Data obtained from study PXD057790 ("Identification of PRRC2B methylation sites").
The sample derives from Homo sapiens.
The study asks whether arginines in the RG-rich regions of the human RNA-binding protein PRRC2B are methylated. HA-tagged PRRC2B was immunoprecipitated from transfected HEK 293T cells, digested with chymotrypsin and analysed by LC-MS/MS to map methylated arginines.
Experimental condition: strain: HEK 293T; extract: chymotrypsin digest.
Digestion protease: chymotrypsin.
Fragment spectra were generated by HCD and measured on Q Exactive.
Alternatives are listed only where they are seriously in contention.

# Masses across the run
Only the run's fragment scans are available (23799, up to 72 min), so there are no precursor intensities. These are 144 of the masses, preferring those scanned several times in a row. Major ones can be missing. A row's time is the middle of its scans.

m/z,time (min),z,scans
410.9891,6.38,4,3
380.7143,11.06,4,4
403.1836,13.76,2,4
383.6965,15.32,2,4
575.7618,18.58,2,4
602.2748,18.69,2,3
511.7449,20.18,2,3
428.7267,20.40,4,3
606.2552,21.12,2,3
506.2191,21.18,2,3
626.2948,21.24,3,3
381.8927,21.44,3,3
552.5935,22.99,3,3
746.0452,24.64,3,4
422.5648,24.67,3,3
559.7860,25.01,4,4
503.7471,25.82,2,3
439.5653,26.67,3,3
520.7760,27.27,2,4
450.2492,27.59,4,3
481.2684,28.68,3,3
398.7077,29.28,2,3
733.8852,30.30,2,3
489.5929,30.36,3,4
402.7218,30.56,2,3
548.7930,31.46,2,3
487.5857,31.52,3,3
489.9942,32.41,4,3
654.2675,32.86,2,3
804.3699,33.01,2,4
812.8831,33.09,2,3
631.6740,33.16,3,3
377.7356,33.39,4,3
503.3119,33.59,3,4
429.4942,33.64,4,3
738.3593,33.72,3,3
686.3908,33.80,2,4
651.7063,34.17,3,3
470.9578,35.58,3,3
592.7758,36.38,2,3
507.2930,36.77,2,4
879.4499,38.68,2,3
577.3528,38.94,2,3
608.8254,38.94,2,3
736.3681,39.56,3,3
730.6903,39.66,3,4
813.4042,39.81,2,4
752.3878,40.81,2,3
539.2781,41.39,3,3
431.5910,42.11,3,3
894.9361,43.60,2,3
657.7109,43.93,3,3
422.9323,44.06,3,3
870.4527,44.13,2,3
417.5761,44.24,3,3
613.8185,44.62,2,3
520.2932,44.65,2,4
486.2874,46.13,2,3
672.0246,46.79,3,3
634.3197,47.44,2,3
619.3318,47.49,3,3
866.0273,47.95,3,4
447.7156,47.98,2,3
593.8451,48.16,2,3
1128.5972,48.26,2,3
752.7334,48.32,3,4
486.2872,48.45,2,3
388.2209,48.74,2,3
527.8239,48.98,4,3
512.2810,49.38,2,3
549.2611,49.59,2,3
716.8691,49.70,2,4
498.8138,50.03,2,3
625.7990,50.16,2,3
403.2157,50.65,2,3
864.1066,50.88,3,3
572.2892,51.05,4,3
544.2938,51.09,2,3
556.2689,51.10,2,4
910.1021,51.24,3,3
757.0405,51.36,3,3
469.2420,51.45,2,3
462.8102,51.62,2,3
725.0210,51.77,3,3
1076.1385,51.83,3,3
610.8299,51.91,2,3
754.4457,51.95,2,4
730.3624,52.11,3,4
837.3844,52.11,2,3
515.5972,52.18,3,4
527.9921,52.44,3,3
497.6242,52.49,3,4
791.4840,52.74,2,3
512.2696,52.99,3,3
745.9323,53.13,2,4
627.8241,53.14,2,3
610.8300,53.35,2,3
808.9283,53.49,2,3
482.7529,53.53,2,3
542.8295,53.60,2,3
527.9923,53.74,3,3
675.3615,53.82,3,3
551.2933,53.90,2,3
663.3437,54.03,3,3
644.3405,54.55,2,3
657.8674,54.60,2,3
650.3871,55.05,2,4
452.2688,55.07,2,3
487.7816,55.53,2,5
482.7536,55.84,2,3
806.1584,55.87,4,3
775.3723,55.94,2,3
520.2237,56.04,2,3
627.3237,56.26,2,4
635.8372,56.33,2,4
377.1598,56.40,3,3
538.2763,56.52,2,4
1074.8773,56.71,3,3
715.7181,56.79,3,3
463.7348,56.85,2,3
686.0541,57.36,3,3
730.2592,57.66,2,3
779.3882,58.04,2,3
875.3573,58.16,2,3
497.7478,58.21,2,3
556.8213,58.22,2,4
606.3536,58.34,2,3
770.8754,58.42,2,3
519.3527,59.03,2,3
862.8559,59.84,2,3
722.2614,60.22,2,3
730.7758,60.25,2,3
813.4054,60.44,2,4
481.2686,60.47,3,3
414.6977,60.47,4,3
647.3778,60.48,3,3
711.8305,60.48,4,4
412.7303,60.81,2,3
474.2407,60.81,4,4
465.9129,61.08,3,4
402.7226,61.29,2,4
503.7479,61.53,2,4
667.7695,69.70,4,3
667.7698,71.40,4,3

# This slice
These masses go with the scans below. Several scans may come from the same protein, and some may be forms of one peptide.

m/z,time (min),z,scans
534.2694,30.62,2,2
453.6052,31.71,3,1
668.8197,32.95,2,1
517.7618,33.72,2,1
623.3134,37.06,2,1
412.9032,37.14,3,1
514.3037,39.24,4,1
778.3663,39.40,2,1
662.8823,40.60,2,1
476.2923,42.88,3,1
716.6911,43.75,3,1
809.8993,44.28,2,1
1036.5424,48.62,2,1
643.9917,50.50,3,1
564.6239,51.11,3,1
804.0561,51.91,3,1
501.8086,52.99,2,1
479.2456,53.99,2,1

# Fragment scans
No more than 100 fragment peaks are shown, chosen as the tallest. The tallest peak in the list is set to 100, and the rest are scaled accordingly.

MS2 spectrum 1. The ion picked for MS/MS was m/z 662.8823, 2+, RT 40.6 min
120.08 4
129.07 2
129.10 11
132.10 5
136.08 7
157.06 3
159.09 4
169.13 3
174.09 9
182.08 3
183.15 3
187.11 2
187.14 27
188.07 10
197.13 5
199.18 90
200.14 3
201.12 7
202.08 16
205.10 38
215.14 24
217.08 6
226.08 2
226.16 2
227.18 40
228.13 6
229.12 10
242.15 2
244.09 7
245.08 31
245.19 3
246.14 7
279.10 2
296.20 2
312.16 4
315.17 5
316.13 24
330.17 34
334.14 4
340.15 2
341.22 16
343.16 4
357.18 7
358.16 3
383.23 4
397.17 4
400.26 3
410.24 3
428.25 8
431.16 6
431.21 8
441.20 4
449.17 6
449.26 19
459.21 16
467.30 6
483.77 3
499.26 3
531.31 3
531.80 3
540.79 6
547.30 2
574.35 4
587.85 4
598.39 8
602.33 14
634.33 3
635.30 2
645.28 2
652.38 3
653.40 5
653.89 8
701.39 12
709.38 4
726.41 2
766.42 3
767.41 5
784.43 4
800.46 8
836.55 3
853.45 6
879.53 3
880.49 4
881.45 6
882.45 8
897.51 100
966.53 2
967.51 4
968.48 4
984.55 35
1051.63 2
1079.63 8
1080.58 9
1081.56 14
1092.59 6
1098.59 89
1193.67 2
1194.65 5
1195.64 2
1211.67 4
Best match: LINSPVVRAENL
Posterior probability: 0.99
Alternatives: none close
Peak identities: 132.10 -> y1+, 246.14 -> y2+, 602.33 -> y5+, 701.39 -> y6+, 800.46 -> y7+, 897.51 -> y8+, 449.26 -> y8++, 984.55 -> y9+, 1098.59 -> y10+, 1211.67 -> y11+, 227.18 -> b2+, 341.22 -> b3+, 428.25 -> b4+, 879.53 -> b8+, 1079.63 -> b10+, 1193.67 -> b11+, 228.13 -> y2-H2O+, 229.12 -> y2-NH3+, 357.18 -> y3-H2O+, 358.16 -> y3-NH3+, 880.49 -> y8-NH3+, 966.53 -> y9-H2O+, 483.77 -> y9-H2O++, 1080.58 -> y10-H2O+, 1081.56 -> y10-NH3+, 540.79 -> y10-H2O++, 1194.65 -> y11-NH3+, 410.24 -> b4-H2O+, 531.80 -> b10-NH3++, 199.18 -> a2+, 400.26 -> a4+, 1051.63 -> a10+, 169.13 -> int. PV-CO, 174.09 -> int. NS-CO, 197.13 -> int. PV, 202.08 -> int. NS, 226.08 -> int. EN-H2O, 244.09 -> int. EN, 296.20 -> int. PVV, 315.17 -> int. INS, 383.23 -> int. SPVV, 652.38 -> int. PVVRAE

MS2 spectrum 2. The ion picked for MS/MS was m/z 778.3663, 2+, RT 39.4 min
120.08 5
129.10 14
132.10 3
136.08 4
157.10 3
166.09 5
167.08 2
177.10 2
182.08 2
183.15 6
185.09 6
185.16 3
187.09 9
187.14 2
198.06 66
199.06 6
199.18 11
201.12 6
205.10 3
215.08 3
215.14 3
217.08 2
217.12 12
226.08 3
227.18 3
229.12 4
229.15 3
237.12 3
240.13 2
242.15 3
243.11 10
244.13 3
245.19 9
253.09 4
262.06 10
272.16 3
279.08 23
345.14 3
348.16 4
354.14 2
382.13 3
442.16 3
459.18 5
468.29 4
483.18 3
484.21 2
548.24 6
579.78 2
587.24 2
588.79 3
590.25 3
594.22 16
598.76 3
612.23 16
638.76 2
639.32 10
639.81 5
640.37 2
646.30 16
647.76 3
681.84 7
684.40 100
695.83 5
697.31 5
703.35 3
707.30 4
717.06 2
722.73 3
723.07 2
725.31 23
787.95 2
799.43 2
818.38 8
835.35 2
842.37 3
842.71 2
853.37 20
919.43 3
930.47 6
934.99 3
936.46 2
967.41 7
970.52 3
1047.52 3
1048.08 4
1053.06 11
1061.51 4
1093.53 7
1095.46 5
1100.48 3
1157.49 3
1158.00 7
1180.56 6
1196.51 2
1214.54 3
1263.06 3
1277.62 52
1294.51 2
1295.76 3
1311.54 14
Best match: HDETEIQNQTDLL
Posterior probability: 0.99
Alternatives: none close
Peak identities: 132.10 -> y1+, 245.19 -> y2+, 253.09 -> b2+, 382.13 -> b3+, 483.18 -> b4+, 612.23 -> b5+, 725.31 -> b6+, 853.37 -> b7+, 967.41 -> b8+, 484.21 -> b8++, 1095.46 -> b9+, 548.24 -> b9++, 1196.51 -> b10+, 598.76 -> b10++, 1311.54 -> b11+, 227.18 -> y2-H2O+, 594.22 -> b5-H2O+, 707.30 -> b6-H2O+, 835.35 -> b7-H2O+, 590.25 -> b10-NH3++, 1294.51 -> b11-NH3+, 647.76 -> b11-NH3++, 354.14 -> a3+, 697.31 -> a6+, 345.14 -> int. QTD, 459.18 -> int. NQTD

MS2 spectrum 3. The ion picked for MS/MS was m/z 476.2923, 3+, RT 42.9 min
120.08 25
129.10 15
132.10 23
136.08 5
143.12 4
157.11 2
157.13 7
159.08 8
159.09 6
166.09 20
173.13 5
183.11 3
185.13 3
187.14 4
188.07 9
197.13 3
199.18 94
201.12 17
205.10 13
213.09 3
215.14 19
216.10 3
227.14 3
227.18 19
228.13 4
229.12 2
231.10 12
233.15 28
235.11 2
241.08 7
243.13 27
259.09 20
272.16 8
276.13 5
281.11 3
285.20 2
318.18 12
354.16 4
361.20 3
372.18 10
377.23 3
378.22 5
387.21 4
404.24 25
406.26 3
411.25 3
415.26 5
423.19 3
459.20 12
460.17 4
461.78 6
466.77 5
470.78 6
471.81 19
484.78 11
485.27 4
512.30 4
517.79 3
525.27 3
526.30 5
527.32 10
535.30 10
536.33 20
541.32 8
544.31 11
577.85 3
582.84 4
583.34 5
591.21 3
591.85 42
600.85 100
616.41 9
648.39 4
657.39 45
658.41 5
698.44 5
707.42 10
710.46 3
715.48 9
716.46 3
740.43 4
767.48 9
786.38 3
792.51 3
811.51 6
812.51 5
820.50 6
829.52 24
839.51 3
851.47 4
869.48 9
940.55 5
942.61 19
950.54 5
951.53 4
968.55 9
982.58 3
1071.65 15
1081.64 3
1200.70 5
Best match: IIEELNVRKVTL
Posterior probability: 0.99
Alternatives: none close
Peak identities: 132.10 -> y1+, 233.15 -> y2+, 616.41 -> y5+, 715.48 -> y6+, 829.52 -> y7+, 415.26 -> y7++, 942.61 -> y8+, 471.81 -> y8++, 1071.65 -> y9+, 536.33 -> y9++, 1200.70 -> y10+, 600.85 -> y10++, 657.39 -> y11++, 227.18 -> b2+, 648.39 -> b11++, 215.14 -> y2-H2O+, 811.51 -> y7-H2O+, 812.51 -> y7-NH3+, 406.26 -> y7-H2O++, 527.32 -> y9-H2O++, 591.85 -> y10-H2O++, 199.18 -> a2+, 173.13 -> int. VT-CO, 183.11 -> int. VT-H2O, 201.12 -> int. VT, 228.13 -> int. LN, 231.10 -> int. EE-CO, 241.08 -> int. EE-H2O, 243.13 -> int. IE, 259.09 -> int. EE, 285.20 -> int. RK, 354.16 -> int. IEE-H2O, 372.18 -> int. IEE

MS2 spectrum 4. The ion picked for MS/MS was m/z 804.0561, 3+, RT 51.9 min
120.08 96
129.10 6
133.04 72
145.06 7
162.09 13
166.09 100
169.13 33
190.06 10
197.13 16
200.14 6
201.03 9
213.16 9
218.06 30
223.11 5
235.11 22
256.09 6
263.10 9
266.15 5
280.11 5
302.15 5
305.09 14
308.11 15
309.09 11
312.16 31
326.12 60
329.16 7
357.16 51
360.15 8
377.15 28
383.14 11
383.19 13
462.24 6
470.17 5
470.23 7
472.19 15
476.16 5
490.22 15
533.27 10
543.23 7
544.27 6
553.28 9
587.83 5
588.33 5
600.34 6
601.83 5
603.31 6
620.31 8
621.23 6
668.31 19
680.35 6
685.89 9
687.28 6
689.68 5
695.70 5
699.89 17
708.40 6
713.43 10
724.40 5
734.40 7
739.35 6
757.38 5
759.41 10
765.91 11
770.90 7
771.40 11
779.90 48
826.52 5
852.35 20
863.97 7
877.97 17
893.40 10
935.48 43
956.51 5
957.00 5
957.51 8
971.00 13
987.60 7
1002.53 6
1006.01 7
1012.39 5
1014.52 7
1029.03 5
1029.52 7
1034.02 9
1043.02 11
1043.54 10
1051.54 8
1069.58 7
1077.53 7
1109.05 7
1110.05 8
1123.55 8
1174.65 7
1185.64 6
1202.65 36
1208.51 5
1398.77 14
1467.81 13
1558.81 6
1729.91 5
Best match: DFNIIRKDSLPVC[Carbamidomethyl]PVDASGC[Carbamidomethyl]F
Posterior probability: 0.99
Alternatives: none close
Peak identities: 166.09 -> y1+, 326.12 -> y2+, 383.14 -> y3+, 470.17 -> y4+, 852.35 -> y8+, 1012.39 -> y9+, 1208.51 -> y11+, 263.10 -> b2+, 377.15 -> b3+, 603.31 -> b5+, 759.41 -> b6+, 1002.53 -> b8+, 1202.65 -> b10+, 601.83 -> b10++, 1398.77 -> b12+, 699.89 -> b12++, 1558.81 -> b13+, 779.90 -> b13++, 877.97 -> b15++, 935.48 -> b16++, 971.00 -> b17++, 1014.52 -> b18++, 1043.02 -> b19++, 308.11 -> y2-H2O+, 1185.64 -> b10-NH3+, 770.90 -> b13-H2O++, 1034.02 -> b19-H2O++, 235.11 -> a2+, 145.06 -> int. SG, 169.13 -> int. PV-CO, 190.06 -> int. GC[Carbamidomethyl]-CO, 197.13 -> int. PV, 218.06 -> int. GC[Carbamidomethyl], 305.09 -> int. SGC[Carbamidomethyl], 312.16 -> int. PVD, 357.16 -> int. PVC[Carbamidomethyl], 383.19 -> int. PVDA, 470.23 -> int. PVDAS, 472.19 -> int. C[Carbamidomethyl]PVD, 553.28 -> int. PVC[Carbamidomethyl]PV, 668.31 -> int. PVC[Carbamidomethyl]PVD, 120.08 -> F immonium, 133.04 -> C(cam) immonium, 771.40 -> b13-H2O++ isotope

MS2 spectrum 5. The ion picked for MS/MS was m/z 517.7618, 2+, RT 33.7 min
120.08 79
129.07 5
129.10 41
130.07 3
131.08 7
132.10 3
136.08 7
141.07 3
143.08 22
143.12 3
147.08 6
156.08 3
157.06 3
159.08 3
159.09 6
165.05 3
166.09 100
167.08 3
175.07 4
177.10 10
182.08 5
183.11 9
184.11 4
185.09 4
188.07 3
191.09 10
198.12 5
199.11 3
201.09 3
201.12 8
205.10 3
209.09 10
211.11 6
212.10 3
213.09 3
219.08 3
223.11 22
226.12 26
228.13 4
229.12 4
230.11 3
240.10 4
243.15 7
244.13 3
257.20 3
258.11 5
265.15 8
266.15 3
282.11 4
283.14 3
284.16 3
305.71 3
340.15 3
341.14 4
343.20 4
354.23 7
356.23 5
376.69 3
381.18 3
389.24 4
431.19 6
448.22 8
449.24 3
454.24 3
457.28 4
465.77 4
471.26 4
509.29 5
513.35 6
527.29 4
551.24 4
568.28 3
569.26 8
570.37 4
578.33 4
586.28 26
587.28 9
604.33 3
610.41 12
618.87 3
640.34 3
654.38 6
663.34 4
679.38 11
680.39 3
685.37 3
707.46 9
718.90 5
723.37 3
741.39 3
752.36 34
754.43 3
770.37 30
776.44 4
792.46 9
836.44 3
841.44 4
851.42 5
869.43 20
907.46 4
Best match: KDVQDPSVF
Posterior probability: 0.95
Alternatives: none close
Peak identities: 166.09 -> y1+, 265.15 -> y2+, 449.24 -> y4+, 244.13 -> b2+, 343.20 -> b3+, 471.26 -> b4+, 586.28 -> b5+, 770.37 -> b7+, 869.43 -> b8+, 226.12 -> b2-H2O+, 752.36 -> b7-H2O+, 376.69 -> b7-H2O++, 851.42 -> b8-H2O+, 841.44 -> a8+, 167.08 -> int. PS-H2O, 185.09 -> int. PS, 213.09 -> int. DP, 228.13 -> int. VQ, 284.16 -> int. PSV, 341.14 -> int. QDP, 120.08 -> F immonium

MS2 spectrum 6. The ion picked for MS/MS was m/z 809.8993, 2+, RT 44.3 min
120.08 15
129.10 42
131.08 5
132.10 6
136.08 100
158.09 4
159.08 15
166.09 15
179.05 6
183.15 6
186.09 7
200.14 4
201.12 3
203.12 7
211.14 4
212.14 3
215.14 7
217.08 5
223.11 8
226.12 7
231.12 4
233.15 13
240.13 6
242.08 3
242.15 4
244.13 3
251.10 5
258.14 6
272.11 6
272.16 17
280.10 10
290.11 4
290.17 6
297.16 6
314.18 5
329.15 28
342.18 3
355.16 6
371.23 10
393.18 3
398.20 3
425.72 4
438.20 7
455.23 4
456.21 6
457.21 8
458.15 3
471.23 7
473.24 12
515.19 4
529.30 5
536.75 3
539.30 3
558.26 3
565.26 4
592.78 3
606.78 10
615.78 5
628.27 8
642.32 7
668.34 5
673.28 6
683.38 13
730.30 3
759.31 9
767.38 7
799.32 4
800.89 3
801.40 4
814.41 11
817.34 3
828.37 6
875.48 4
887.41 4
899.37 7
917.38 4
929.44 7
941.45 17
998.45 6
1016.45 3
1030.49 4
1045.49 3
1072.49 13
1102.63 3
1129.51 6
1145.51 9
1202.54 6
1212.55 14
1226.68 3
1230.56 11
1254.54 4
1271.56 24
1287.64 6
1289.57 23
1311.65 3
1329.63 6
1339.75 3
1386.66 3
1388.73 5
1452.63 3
Best match: NAKPQEC[Carbamidomethyl]LMGTVGTL
Posterior probability: 0.99
Alternatives: none close
Peak identities: 132.10 -> y1+, 233.15 -> y2+, 290.17 -> y3+, 186.09 -> b2+, 314.18 -> b3+, 539.30 -> b5+, 668.34 -> b6+, 828.37 -> b7+, 941.45 -> b8+, 471.23 -> b8++, 1072.49 -> b9+, 536.75 -> b9++, 1129.51 -> b10+, 565.26 -> b10++, 1230.56 -> b11+, 615.78 -> b11++, 1329.63 -> b12+, 1386.66 -> b13+, 215.14 -> y2-H2O+, 272.16 -> y3-H2O+, 371.23 -> y4-H2O+, 529.30 -> y6-H2O+, 297.16 -> b3-NH3+, 1212.55 -> b11-H2O+, 606.78 -> b11-H2O++, 158.09 -> a2+, 800.89 -> p-H2O++, 240.13 -> int. GTV-H2O, 258.14 -> int. GTV, 272.11 -> int. MGT-H2O, 290.11 -> int. MGT, 355.16 -> int. PQE, 515.19 -> int. PQEC[Carbamidomethyl], 628.27 -> int. PQEC[Carbamidomethyl]L, 759.31 -> int. PQEC[Carbamidomethyl]LM

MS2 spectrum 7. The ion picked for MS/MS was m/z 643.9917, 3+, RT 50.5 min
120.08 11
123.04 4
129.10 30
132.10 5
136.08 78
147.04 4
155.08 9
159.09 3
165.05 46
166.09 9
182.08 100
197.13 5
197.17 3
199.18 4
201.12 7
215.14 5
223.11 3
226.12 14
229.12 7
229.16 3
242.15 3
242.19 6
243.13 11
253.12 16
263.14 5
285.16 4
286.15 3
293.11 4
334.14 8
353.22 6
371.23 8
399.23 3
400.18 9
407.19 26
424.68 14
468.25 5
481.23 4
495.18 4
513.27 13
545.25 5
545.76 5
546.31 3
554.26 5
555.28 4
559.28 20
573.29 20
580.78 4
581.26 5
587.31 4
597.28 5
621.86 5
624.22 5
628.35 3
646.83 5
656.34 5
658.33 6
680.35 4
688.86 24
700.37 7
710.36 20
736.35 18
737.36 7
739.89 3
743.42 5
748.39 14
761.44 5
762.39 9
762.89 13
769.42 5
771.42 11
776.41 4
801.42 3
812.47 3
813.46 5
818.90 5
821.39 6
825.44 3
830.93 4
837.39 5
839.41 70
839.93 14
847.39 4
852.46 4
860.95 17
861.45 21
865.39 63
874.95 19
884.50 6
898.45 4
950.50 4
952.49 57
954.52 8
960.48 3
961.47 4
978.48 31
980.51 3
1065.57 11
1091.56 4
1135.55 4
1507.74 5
Best match: KLESDYEILERFPGAY
Posterior probability: 0.99
Alternatives: none close
Peak identities: 182.08 -> y1+, 253.12 -> y2+, 407.19 -> y4+, 554.26 -> y5+, 710.36 -> y6+, 839.41 -> y7+, 952.49 -> y8+, 1065.57 -> y9+, 242.19 -> b2+, 371.23 -> b3+, 573.29 -> b5+, 736.35 -> b6+, 865.39 -> b7+, 978.48 -> b8+, 1091.56 -> b9+, 688.86 -> b11++, 762.39 -> b12++, 874.95 -> b15++, 821.39 -> y7-H2O+, 353.22 -> b3-H2O+, 555.28 -> b5-H2O+, 481.23 -> b8-NH3++, 155.08 -> int. PG, 215.14 -> int. LE-CO, 226.12 -> int. PGA, 243.13 -> int. LE, 293.11 -> int. YE, 399.23 -> int. LER, 495.18 -> int. ESDY, 120.08 -> F immonium, 136.08 -> Y immonium, 762.89 -> b12++ isotope

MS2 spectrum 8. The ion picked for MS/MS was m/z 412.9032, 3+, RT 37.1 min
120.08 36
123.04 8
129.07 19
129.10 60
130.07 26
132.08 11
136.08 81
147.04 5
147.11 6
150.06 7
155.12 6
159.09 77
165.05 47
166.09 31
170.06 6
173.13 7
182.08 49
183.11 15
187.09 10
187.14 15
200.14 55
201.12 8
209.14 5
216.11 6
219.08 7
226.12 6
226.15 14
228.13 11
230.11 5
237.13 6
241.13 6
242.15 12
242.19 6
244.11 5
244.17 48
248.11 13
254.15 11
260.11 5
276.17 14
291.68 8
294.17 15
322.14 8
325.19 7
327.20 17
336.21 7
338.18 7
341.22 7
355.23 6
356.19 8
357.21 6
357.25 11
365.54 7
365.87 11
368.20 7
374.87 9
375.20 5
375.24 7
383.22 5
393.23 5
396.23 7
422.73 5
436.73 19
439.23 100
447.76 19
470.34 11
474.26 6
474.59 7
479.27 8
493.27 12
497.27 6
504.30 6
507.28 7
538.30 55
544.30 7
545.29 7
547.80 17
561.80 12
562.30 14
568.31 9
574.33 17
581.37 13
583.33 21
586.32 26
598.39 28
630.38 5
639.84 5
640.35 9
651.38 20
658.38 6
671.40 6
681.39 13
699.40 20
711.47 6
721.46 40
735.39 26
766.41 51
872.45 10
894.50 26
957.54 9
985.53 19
Best match: AGTIKDIVTRY
Posterior probability: 0.99
Alternatives: none close
Peak identities: 182.08 -> y1+, 338.18 -> y2+, 439.23 -> y3+, 538.30 -> y4+, 651.38 -> y5+, 766.41 -> y6+, 894.50 -> y7+, 447.76 -> y7++, 504.30 -> y8++, 583.33 -> y10++, 129.07 -> b2+, 230.11 -> b3+, 586.32 -> b6+, 699.40 -> b7+, 375.20 -> y6-NH3++, 574.33 -> y10-H2O++, 325.19 -> b4-H2O+, 568.31 -> b6-H2O+, 681.39 -> b7-H2O+, 671.40 -> a7+, 357.21 -> int. IKD, 136.08 -> Y immonium

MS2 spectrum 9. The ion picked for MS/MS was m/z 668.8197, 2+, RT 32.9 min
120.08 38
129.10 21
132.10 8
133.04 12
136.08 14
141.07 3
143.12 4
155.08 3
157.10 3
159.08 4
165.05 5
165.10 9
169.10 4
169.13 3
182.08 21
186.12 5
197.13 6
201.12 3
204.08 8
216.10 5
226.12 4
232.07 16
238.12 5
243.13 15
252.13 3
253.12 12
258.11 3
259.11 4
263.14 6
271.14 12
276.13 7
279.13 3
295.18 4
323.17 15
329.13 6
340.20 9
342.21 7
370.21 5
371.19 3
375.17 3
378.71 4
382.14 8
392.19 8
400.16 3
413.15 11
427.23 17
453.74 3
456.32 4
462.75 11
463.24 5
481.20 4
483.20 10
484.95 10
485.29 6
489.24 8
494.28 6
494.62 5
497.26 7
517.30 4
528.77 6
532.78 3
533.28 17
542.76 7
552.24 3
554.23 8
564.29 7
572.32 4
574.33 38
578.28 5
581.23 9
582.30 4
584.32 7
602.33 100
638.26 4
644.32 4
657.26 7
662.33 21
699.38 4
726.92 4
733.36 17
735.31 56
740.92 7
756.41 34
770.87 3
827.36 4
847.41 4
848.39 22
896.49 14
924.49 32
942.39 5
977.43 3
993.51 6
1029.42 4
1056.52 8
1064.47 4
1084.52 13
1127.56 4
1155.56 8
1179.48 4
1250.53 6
Best match: TRGSSLPGPAC[Carbamidomethyl]AY
Posterior probability: 0.99
Alternatives: none close
Peak identities: 182.08 -> y1+, 253.12 -> y2+, 413.15 -> y3+, 581.23 -> y5+, 638.26 -> y6+, 735.31 -> y7+, 848.39 -> y8+, 489.24 -> b5+, 602.33 -> b6+, 699.38 -> b7+, 756.41 -> b8+, 378.71 -> b8++, 427.23 -> b9++, 924.49 -> b10+, 462.75 -> b10++, 1084.52 -> b11+, 542.76 -> b11++, 1155.56 -> b12+, 578.28 -> b12++, 584.32 -> b6-H2O+, 453.74 -> b10-H2O++, 574.33 -> a6+, 896.49 -> a10+, 1127.56 -> a12+, 155.08 -> int. PG, 169.10 -> int. PA, 201.12 -> int. SL, 204.08 -> int. AC[Carbamidomethyl]-CO, 226.12 -> int. GPA, 232.07 -> int. AC[Carbamidomethyl], 252.13 -> int. PGP, 323.17 -> int. PGPA, 329.13 -> int. PAC[Carbamidomethyl], 483.20 -> int. PGPAC[Carbamidomethyl], 133.04 -> C(cam) immonium, 136.08 -> Y immonium
Likely interfering peptide: FQDEHVADSENAENRPF (3+, m/z 668.96): 263.14 -> y2+, 276.13 -> b2+, 533.28 -> y4+, 657.26 -> b5+, 662.33 -> y5+, 733.36 -> y6+, 942.39 -> b8+

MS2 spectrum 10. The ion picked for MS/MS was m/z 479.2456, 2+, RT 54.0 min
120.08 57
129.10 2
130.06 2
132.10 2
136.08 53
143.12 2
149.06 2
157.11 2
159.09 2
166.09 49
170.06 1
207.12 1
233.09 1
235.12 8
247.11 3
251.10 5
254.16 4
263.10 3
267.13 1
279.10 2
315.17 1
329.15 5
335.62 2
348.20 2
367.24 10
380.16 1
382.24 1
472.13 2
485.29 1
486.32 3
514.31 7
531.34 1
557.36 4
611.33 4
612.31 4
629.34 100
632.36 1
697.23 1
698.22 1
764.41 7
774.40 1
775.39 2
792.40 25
Best match: RPLFDYF
Posterior probability: 0.99
Alternatives: none close
Peak identities: 166.09 -> y1+, 329.15 -> y2+, 254.16 -> b2+, 367.24 -> b3+, 514.31 -> b4+, 629.34 -> b5+, 315.17 -> b5++, 792.40 -> b6+, 611.33 -> b5-H2O+, 612.31 -> b5-NH3+, 774.40 -> b6-H2O+, 486.32 -> a4+, 764.41 -> a6+, 251.10 -> int. DY-CO, 263.10 -> int. FD, 279.10 -> int. DY, 120.08 -> F immonium, 136.08 -> Y immonium

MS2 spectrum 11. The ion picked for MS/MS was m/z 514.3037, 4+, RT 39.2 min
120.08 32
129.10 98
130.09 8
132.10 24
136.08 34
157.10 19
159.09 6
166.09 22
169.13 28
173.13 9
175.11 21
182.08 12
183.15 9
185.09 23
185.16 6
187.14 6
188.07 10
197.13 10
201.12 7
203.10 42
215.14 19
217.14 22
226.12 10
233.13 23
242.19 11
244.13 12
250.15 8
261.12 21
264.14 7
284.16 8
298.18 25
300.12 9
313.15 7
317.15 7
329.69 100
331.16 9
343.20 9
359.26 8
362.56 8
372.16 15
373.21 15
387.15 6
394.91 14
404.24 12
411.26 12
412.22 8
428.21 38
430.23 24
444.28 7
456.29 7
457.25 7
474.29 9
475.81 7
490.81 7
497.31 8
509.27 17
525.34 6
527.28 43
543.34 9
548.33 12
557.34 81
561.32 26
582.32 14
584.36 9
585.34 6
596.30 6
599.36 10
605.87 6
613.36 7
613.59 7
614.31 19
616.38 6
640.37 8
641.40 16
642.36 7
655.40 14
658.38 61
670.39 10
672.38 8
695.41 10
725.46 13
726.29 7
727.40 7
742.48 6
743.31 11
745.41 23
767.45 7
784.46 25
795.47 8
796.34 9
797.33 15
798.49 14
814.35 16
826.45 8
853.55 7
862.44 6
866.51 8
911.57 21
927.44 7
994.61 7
Best match: TTIKAPLKPYPVSPSDKVL
Posterior probability: 0.99
Alternatives: none close
Peak identities: 132.10 -> y1+, 359.26 -> y3+, 474.29 -> y4+, 561.32 -> y5+, 658.38 -> y6+, 329.69 -> y6++, 745.41 -> y7+, 373.21 -> y7++, 203.10 -> b2+, 444.28 -> b4+, 725.46 -> b7+, 853.55 -> b8+, 475.81 -> b9++, 557.34 -> b10++, 605.87 -> b11++, 404.24 -> b11+++, 655.40 -> b12++, 640.37 -> y6-H2O+, 727.40 -> y7-H2O+, 185.09 -> b2-H2O+, 298.18 -> b3-H2O+, 497.31 -> b5-H2O+, 548.33 -> b10-H2O++, 175.11 -> a2+, 284.16 -> int. PVS, 300.12 -> int. PSD, 313.15 -> int. SDK-H2O, 331.16 -> int. SDK, 343.20 -> int. DKV, 387.15 -> int. SPSD, 428.21 -> int. PSDK, 430.23 -> int. SDKV, 457.25 -> int. PYPV, 527.28 -> int. PSDKV, 136.08 -> Y immonium

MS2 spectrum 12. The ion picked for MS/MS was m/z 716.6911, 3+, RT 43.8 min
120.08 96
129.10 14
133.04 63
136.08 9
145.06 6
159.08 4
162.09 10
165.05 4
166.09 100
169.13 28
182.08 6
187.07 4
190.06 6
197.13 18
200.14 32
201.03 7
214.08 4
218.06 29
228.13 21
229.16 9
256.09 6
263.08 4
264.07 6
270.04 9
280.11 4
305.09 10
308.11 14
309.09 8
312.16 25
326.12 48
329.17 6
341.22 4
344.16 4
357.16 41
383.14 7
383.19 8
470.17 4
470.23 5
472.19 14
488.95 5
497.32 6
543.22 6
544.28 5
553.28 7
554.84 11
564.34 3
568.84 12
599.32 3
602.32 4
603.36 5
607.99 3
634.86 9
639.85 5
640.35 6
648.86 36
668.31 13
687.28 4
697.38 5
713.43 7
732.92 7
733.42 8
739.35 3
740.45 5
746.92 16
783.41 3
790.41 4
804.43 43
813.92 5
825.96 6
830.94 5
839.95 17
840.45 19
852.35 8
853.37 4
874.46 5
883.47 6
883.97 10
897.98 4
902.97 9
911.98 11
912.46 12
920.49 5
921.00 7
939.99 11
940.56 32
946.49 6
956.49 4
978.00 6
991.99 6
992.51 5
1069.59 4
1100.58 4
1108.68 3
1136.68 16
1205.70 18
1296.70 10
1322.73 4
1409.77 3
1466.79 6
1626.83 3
Against scan 4, this peptide measures about 262.10 Da lighter. The peaks in common include scan 4's y1+, y2+, y3+, y4+ and y8+. Moved by the same mass, divided by the ion's charge: scan 4's b5+ to 341.22 (b3+ here), b6+ to 497.32 (b4+ here), b10+ to 940.56 (b8+ here), b12+ to 1136.68 (b10+ here), b12++ to 568.84 (b10++ here).
Best match: NIIRKDSLPVC[Carbamidomethyl]PVDASGC[Carbamidomethyl]F
Posterior probability: 0.99
Alternatives: none close
Peak identities: 166.09 -> y1+, 326.12 -> y2+, 383.14 -> y3+, 470.17 -> y4+, 852.35 -> y8+, 228.13 -> b2+, 341.22 -> b3+, 497.32 -> b4+, 940.56 -> b8+, 1136.68 -> b10+, 568.84 -> b10++, 1296.70 -> b11+, 648.86 -> b11++, 697.38 -> b12++, 746.92 -> b13++, 804.43 -> b14++, 839.95 -> b15++, 883.47 -> b16++, 911.98 -> b17++, 991.99 -> b18++, 308.11 -> y2-H2O+, 639.85 -> b11-H2O++, 640.35 -> b11-NH3++, 830.94 -> b15-H2O++, 874.46 -> b16-H2O++, 902.97 -> b17-H2O++, 200.14 -> a2+, 1108.68 -> a10+, 145.06 -> int. SG, 159.08 -> int. AS, 169.13 -> int. PV-CO, 187.07 -> int. DA, 190.06 -> int. GC[Carbamidomethyl]-CO, 197.13 -> int. PV, 218.06 -> int. GC[Carbamidomethyl], 305.09 -> int. SGC[Carbamidomethyl], 312.16 -> int. PVD, 357.16 -> int. PVC[Carbamidomethyl], 383.19 -> int. PVDA, 472.19 -> int. C[Carbamidomethyl]PVD, 553.28 -> int. PVC[Carbamidomethyl]PV, 668.31 -> int. PVC[Carbamidomethyl]PVD, 120.08 -> F immonium, 133.04 -> C(cam) immonium, 840.45 -> b15++ isotope, 883.97 -> b16++ isotope

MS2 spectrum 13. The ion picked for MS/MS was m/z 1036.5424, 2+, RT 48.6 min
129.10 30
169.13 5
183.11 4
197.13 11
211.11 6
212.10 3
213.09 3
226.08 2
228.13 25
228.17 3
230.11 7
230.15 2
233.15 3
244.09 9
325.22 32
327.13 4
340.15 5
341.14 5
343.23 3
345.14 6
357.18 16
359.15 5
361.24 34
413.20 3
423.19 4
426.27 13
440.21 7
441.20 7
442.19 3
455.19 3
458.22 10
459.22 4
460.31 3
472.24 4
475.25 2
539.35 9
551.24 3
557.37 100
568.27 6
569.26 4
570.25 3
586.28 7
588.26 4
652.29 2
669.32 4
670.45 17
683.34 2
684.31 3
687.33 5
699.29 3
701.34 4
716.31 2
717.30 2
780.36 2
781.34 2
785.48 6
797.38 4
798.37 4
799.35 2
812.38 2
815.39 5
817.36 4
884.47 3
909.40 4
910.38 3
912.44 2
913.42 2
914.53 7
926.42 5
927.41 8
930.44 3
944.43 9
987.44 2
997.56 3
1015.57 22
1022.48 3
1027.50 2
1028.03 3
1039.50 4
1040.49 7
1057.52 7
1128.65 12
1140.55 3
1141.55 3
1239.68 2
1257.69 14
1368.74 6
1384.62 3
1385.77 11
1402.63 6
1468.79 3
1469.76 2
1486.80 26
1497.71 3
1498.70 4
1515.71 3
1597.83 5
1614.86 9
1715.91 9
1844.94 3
Best match: LNETQTQEITEDIPVKTL
Posterior probability: 0.99
Alternatives: none close
Peak identities: 233.15 -> y2+, 361.24 -> y3+, 460.31 -> y4+, 557.37 -> y5+, 670.45 -> y6+, 785.48 -> y7+, 914.53 -> y8+, 1015.57 -> y9+, 1128.65 -> y10+, 1257.69 -> y11+, 1486.80 -> y13+, 1614.86 -> y14+, 1715.91 -> y15+, 1844.94 -> y16+, 228.13 -> b2+, 357.18 -> b3+, 458.22 -> b4+, 586.28 -> b5+, 687.33 -> b6+, 815.39 -> b7+, 944.43 -> b8+, 1057.52 -> b9+, 1402.63 -> b12+, 1515.71 -> b13+, 343.23 -> y3-H2O+, 539.35 -> y5-H2O+, 997.56 -> y9-H2O+, 1239.68 -> y11-H2O+, 1368.74 -> y12-NH3+, 1468.79 -> y13-H2O+, 1597.83 -> y14-NH3+, 211.11 -> b2-NH3+, 340.15 -> b3-NH3+, 440.21 -> b4-H2O+, 441.20 -> b4-NH3+, 568.27 -> b5-H2O+, 569.26 -> b5-NH3+, 669.32 -> b6-H2O+, 797.38 -> b7-H2O+, 798.37 -> b7-NH3+, 926.42 -> b8-H2O+, 927.41 -> b8-NH3+, 1039.50 -> b9-H2O+, 1040.49 -> b9-NH3+, 1140.55 -> b10-H2O+, 1141.55 -> b10-NH3+, 1384.62 -> b12-H2O+, 1497.71 -> b13-H2O+, 1498.70 -> b13-NH3+, 1028.03 -> p-NH3++, 169.13 -> int. PV-CO, 197.13 -> int. PV, 212.10 -> int. TQ-H2O, 226.08 -> int. NE-H2O, 230.11 -> int. TQ, 230.15 -> int. KT, 244.09 -> int. NE, 325.22 -> int. PVK, 327.13 -> int. NET-H2O, 341.14 -> int. ETQ-H2O, 345.14 -> int. NET, 359.15 -> int. ETQ, 426.27 -> int. PVKT, 472.24 -> int. TQEI

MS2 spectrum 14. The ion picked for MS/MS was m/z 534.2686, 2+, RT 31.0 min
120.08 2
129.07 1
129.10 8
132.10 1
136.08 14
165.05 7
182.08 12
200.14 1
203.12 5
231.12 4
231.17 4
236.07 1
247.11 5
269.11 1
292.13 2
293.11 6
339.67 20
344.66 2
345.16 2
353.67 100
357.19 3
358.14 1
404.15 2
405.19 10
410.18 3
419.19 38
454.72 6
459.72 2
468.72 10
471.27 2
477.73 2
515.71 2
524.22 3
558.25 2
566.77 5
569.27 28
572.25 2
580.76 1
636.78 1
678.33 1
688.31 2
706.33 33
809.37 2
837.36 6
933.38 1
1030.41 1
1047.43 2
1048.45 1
Best match: RAEPDHMVL
Posterior probability: 0.99
Alternatives: none close
Peak identities: 132.10 -> y1+, 231.17 -> y2+, 357.19 -> b3+, 569.27 -> b5+, 706.33 -> b6+, 353.67 -> b6++, 837.36 -> b7+, 419.19 -> b7++, 468.72 -> b8++, 688.31 -> b6-H2O+, 344.66 -> b6-H2O++, 345.16 -> b6-NH3++, 410.18 -> b7-H2O++, 459.72 -> b8-H2O++, 678.33 -> a6+, 809.37 -> a7+, 203.12 -> int. MV-CO, 231.12 -> int. MV, 269.11 -> int. HM

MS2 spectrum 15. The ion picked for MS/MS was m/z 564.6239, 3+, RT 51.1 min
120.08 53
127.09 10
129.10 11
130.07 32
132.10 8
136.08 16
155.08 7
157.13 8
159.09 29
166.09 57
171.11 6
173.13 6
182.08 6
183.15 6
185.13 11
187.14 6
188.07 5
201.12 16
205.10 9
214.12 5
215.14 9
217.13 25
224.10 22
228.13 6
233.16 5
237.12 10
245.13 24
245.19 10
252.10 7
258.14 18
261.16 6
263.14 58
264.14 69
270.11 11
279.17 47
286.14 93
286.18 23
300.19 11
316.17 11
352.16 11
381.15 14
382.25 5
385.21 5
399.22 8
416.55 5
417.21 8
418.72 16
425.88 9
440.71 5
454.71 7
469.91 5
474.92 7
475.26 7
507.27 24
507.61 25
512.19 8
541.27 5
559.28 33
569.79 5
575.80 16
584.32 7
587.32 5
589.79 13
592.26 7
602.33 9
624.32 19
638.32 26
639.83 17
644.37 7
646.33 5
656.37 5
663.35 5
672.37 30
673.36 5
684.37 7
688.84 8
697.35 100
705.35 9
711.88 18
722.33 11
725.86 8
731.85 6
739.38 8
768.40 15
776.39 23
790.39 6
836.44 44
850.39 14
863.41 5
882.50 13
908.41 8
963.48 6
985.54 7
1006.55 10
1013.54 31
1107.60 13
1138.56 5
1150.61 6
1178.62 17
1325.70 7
Best match: DGPPFATGLPHYGHIL
Posterior probability: 0.99
Alternatives: none close
Peak identities: 132.10 -> y1+, 245.19 -> y2+, 382.25 -> y3+, 602.33 -> y5+, 739.38 -> y6+, 836.44 -> y7+, 418.72 -> y7++, 1006.55 -> y9+, 1107.60 -> y10+, 1178.62 -> y11+, 1325.70 -> y12+, 663.35 -> y12++, 711.88 -> y13++, 474.92 -> y13+++, 507.27 -> y14+++, 270.11 -> b3+, 252.10 -> b3-H2O+, 120.08 -> F immonium, 136.08 -> Y immonium, 475.26 -> y13+++ isotope, 507.61 -> y14+++ isotope

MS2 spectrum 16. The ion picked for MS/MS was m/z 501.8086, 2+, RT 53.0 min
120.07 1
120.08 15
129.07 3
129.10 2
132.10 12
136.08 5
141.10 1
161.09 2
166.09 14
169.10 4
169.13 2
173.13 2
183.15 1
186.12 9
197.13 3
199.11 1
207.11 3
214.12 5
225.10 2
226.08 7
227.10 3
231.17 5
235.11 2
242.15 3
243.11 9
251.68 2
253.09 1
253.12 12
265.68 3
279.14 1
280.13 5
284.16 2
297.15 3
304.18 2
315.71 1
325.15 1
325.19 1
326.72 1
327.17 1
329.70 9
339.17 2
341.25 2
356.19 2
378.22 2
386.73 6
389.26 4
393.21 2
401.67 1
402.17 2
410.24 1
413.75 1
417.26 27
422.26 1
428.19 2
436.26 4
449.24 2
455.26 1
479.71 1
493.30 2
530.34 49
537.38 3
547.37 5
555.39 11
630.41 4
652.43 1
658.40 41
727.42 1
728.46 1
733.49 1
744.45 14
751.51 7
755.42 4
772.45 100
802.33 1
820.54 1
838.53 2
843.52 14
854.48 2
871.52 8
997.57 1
Best match: RFLIQNVL
Posterior probability: 0.99
Alternatives: none close
Peak identities: 132.10 -> y1+, 231.17 -> y2+, 304.18 -> b2+, 417.26 -> b3+, 530.34 -> b4+, 265.68 -> b4++, 658.40 -> b5+, 329.70 -> b5++, 772.45 -> b6+, 386.73 -> b6++, 871.52 -> b7+, 436.26 -> b7++, 455.26 -> y4-H2O+, 755.42 -> b6-NH3+, 378.22 -> b6-NH3++, 854.48 -> b7-NH3+, 389.26 -> a3+, 630.41 -> a5+, 744.45 -> a6+, 843.52 -> a7+, 493.30 -> p-NH3++, 186.12 -> int. NV-CO, 214.12 -> int. NV, 242.15 -> int. IQ, 243.11 -> int. QN, 356.19 -> int. IQN, 120.08 -> F immonium

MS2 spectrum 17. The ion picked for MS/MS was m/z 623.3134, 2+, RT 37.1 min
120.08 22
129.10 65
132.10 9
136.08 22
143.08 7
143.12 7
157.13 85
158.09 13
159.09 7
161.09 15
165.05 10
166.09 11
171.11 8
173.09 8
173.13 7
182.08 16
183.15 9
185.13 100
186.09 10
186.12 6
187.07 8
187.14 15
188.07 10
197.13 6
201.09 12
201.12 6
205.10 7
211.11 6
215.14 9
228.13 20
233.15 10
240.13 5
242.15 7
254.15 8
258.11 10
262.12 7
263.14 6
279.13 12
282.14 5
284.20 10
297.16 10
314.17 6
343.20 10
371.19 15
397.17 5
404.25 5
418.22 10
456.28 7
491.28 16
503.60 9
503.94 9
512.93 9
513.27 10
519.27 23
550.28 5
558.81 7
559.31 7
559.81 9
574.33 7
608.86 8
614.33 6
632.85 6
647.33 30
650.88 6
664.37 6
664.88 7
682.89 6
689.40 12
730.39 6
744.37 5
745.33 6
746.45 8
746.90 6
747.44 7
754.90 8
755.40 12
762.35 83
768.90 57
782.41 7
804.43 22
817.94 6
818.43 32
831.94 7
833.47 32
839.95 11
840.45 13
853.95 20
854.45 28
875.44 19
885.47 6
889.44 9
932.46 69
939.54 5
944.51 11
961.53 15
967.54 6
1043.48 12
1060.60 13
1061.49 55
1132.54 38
Best match: IAEGIDQTRGW
Posterior probability: 0.99
Alternatives: none close
Peak identities: 205.10 -> y1+, 262.12 -> y2+, 418.22 -> y3+, 519.27 -> y4+, 647.33 -> y5+, 762.35 -> y6+, 875.44 -> y7+, 932.46 -> y8+, 1061.49 -> y9+, 1132.54 -> y10+, 185.13 -> b2+, 314.17 -> b3+, 371.19 -> b4+, 745.33 -> y6-NH3+, 1043.48 -> y9-H2O+, 157.13 -> a2+, 343.20 -> a4+, 258.11 -> int. AEG, 159.09 -> W immonium

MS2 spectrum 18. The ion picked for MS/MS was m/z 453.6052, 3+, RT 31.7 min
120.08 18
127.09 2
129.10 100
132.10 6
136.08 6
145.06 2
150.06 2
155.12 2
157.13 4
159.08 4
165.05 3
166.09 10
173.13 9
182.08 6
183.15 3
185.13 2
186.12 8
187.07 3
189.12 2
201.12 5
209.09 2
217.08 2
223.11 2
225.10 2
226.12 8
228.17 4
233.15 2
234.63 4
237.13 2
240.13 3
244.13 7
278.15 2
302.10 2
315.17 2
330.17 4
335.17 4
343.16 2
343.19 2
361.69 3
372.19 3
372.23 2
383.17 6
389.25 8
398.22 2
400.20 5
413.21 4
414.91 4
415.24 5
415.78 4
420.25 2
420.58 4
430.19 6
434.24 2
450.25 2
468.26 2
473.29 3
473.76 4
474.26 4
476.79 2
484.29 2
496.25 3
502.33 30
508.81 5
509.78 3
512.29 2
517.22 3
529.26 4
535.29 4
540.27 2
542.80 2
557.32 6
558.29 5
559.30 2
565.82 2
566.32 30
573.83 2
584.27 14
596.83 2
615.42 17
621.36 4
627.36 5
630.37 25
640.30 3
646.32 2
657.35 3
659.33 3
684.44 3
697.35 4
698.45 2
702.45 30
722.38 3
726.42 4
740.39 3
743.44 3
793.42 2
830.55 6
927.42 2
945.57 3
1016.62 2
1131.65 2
Best match: VKDADKSIIRTL
Posterior probability: 0.99
Alternatives: none close
Peak identities: 132.10 -> y1+, 233.15 -> y2+, 389.25 -> y3+, 502.33 -> y4+, 615.42 -> y5+, 702.45 -> y6+, 830.55 -> y7+, 415.78 -> y7++, 945.57 -> y8+, 473.29 -> y8++, 1016.62 -> y9+, 508.81 -> y9++, 1131.65 -> y10+, 566.32 -> y10++, 630.37 -> y11++, 420.58 -> y11+++, 228.17 -> b2+, 529.26 -> b5+, 657.35 -> b6+, 372.23 -> y3-NH3+, 186.12 -> y3-H2O++, 684.44 -> y6-H2O+, 557.32 -> y10-H2O++, 621.36 -> y11-H2O++, 302.10 -> int. DAD, 315.17 -> int. KDA, 430.19 -> int. KDAD

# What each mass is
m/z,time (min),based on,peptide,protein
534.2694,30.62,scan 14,RAEPDHMVL,IARS1
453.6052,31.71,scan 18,VKDADKSIIRTL,IARS1
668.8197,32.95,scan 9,TRGSSLPGPAC[Carbamidomethyl]AY,IARS1
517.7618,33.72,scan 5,KDVQDPSVF,IARS1
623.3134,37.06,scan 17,IAEGIDQTRGW,IARS1
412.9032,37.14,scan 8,AGTIKDIVTRY,IARS1
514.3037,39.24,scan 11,TTIKAPLKPYPVSPSDKVL,IARS1
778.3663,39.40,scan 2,HDETEIQNQTDLL,IARS1
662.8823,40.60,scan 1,LINSPVVRAENL,IARS1
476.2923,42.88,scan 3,IIEELNVRKVTL,IARS1
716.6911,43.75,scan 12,NIIRKDSLPVC[Carbamidomethyl]PVDASGC[Carbamidomethyl]F,IARS1
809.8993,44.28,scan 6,NAKPQEC[Carbamidomethyl]LMGTVGTL,IARS1
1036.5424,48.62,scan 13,LNETQTQEITEDIPVKTL,IARS1
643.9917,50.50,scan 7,KLESDYEILERFPGAY,IARS1
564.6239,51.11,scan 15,DGPPFATGLPHYGHIL,IARS1
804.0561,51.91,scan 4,DFNIIRKDSLPVC[Carbamidomethyl]PVDASGC[Carbamidomethyl]F,IARS1
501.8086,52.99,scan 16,RFLIQNVL,IARS1
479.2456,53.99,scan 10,RPLFDYF,IARS1

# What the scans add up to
- Scans 1, 2, 3, 4, 5, 6, 7, 8, 9, 10, 11, 12, 13, 14, 15, 16, 17 and 18: 18 peptides of Isoleucine--tRNA ligase, cytoplasmic (IARS1, P41252). These scans cover residues 45-71, 199-207, 268-283, 290-296, 338-358, 370-381, 557-567, 627-638, 661-668, 870-881, 893-901, 1035-1053, 1070-1082, 1133-1145, 1180-1194 and 1229-1246 of its 1262 residues.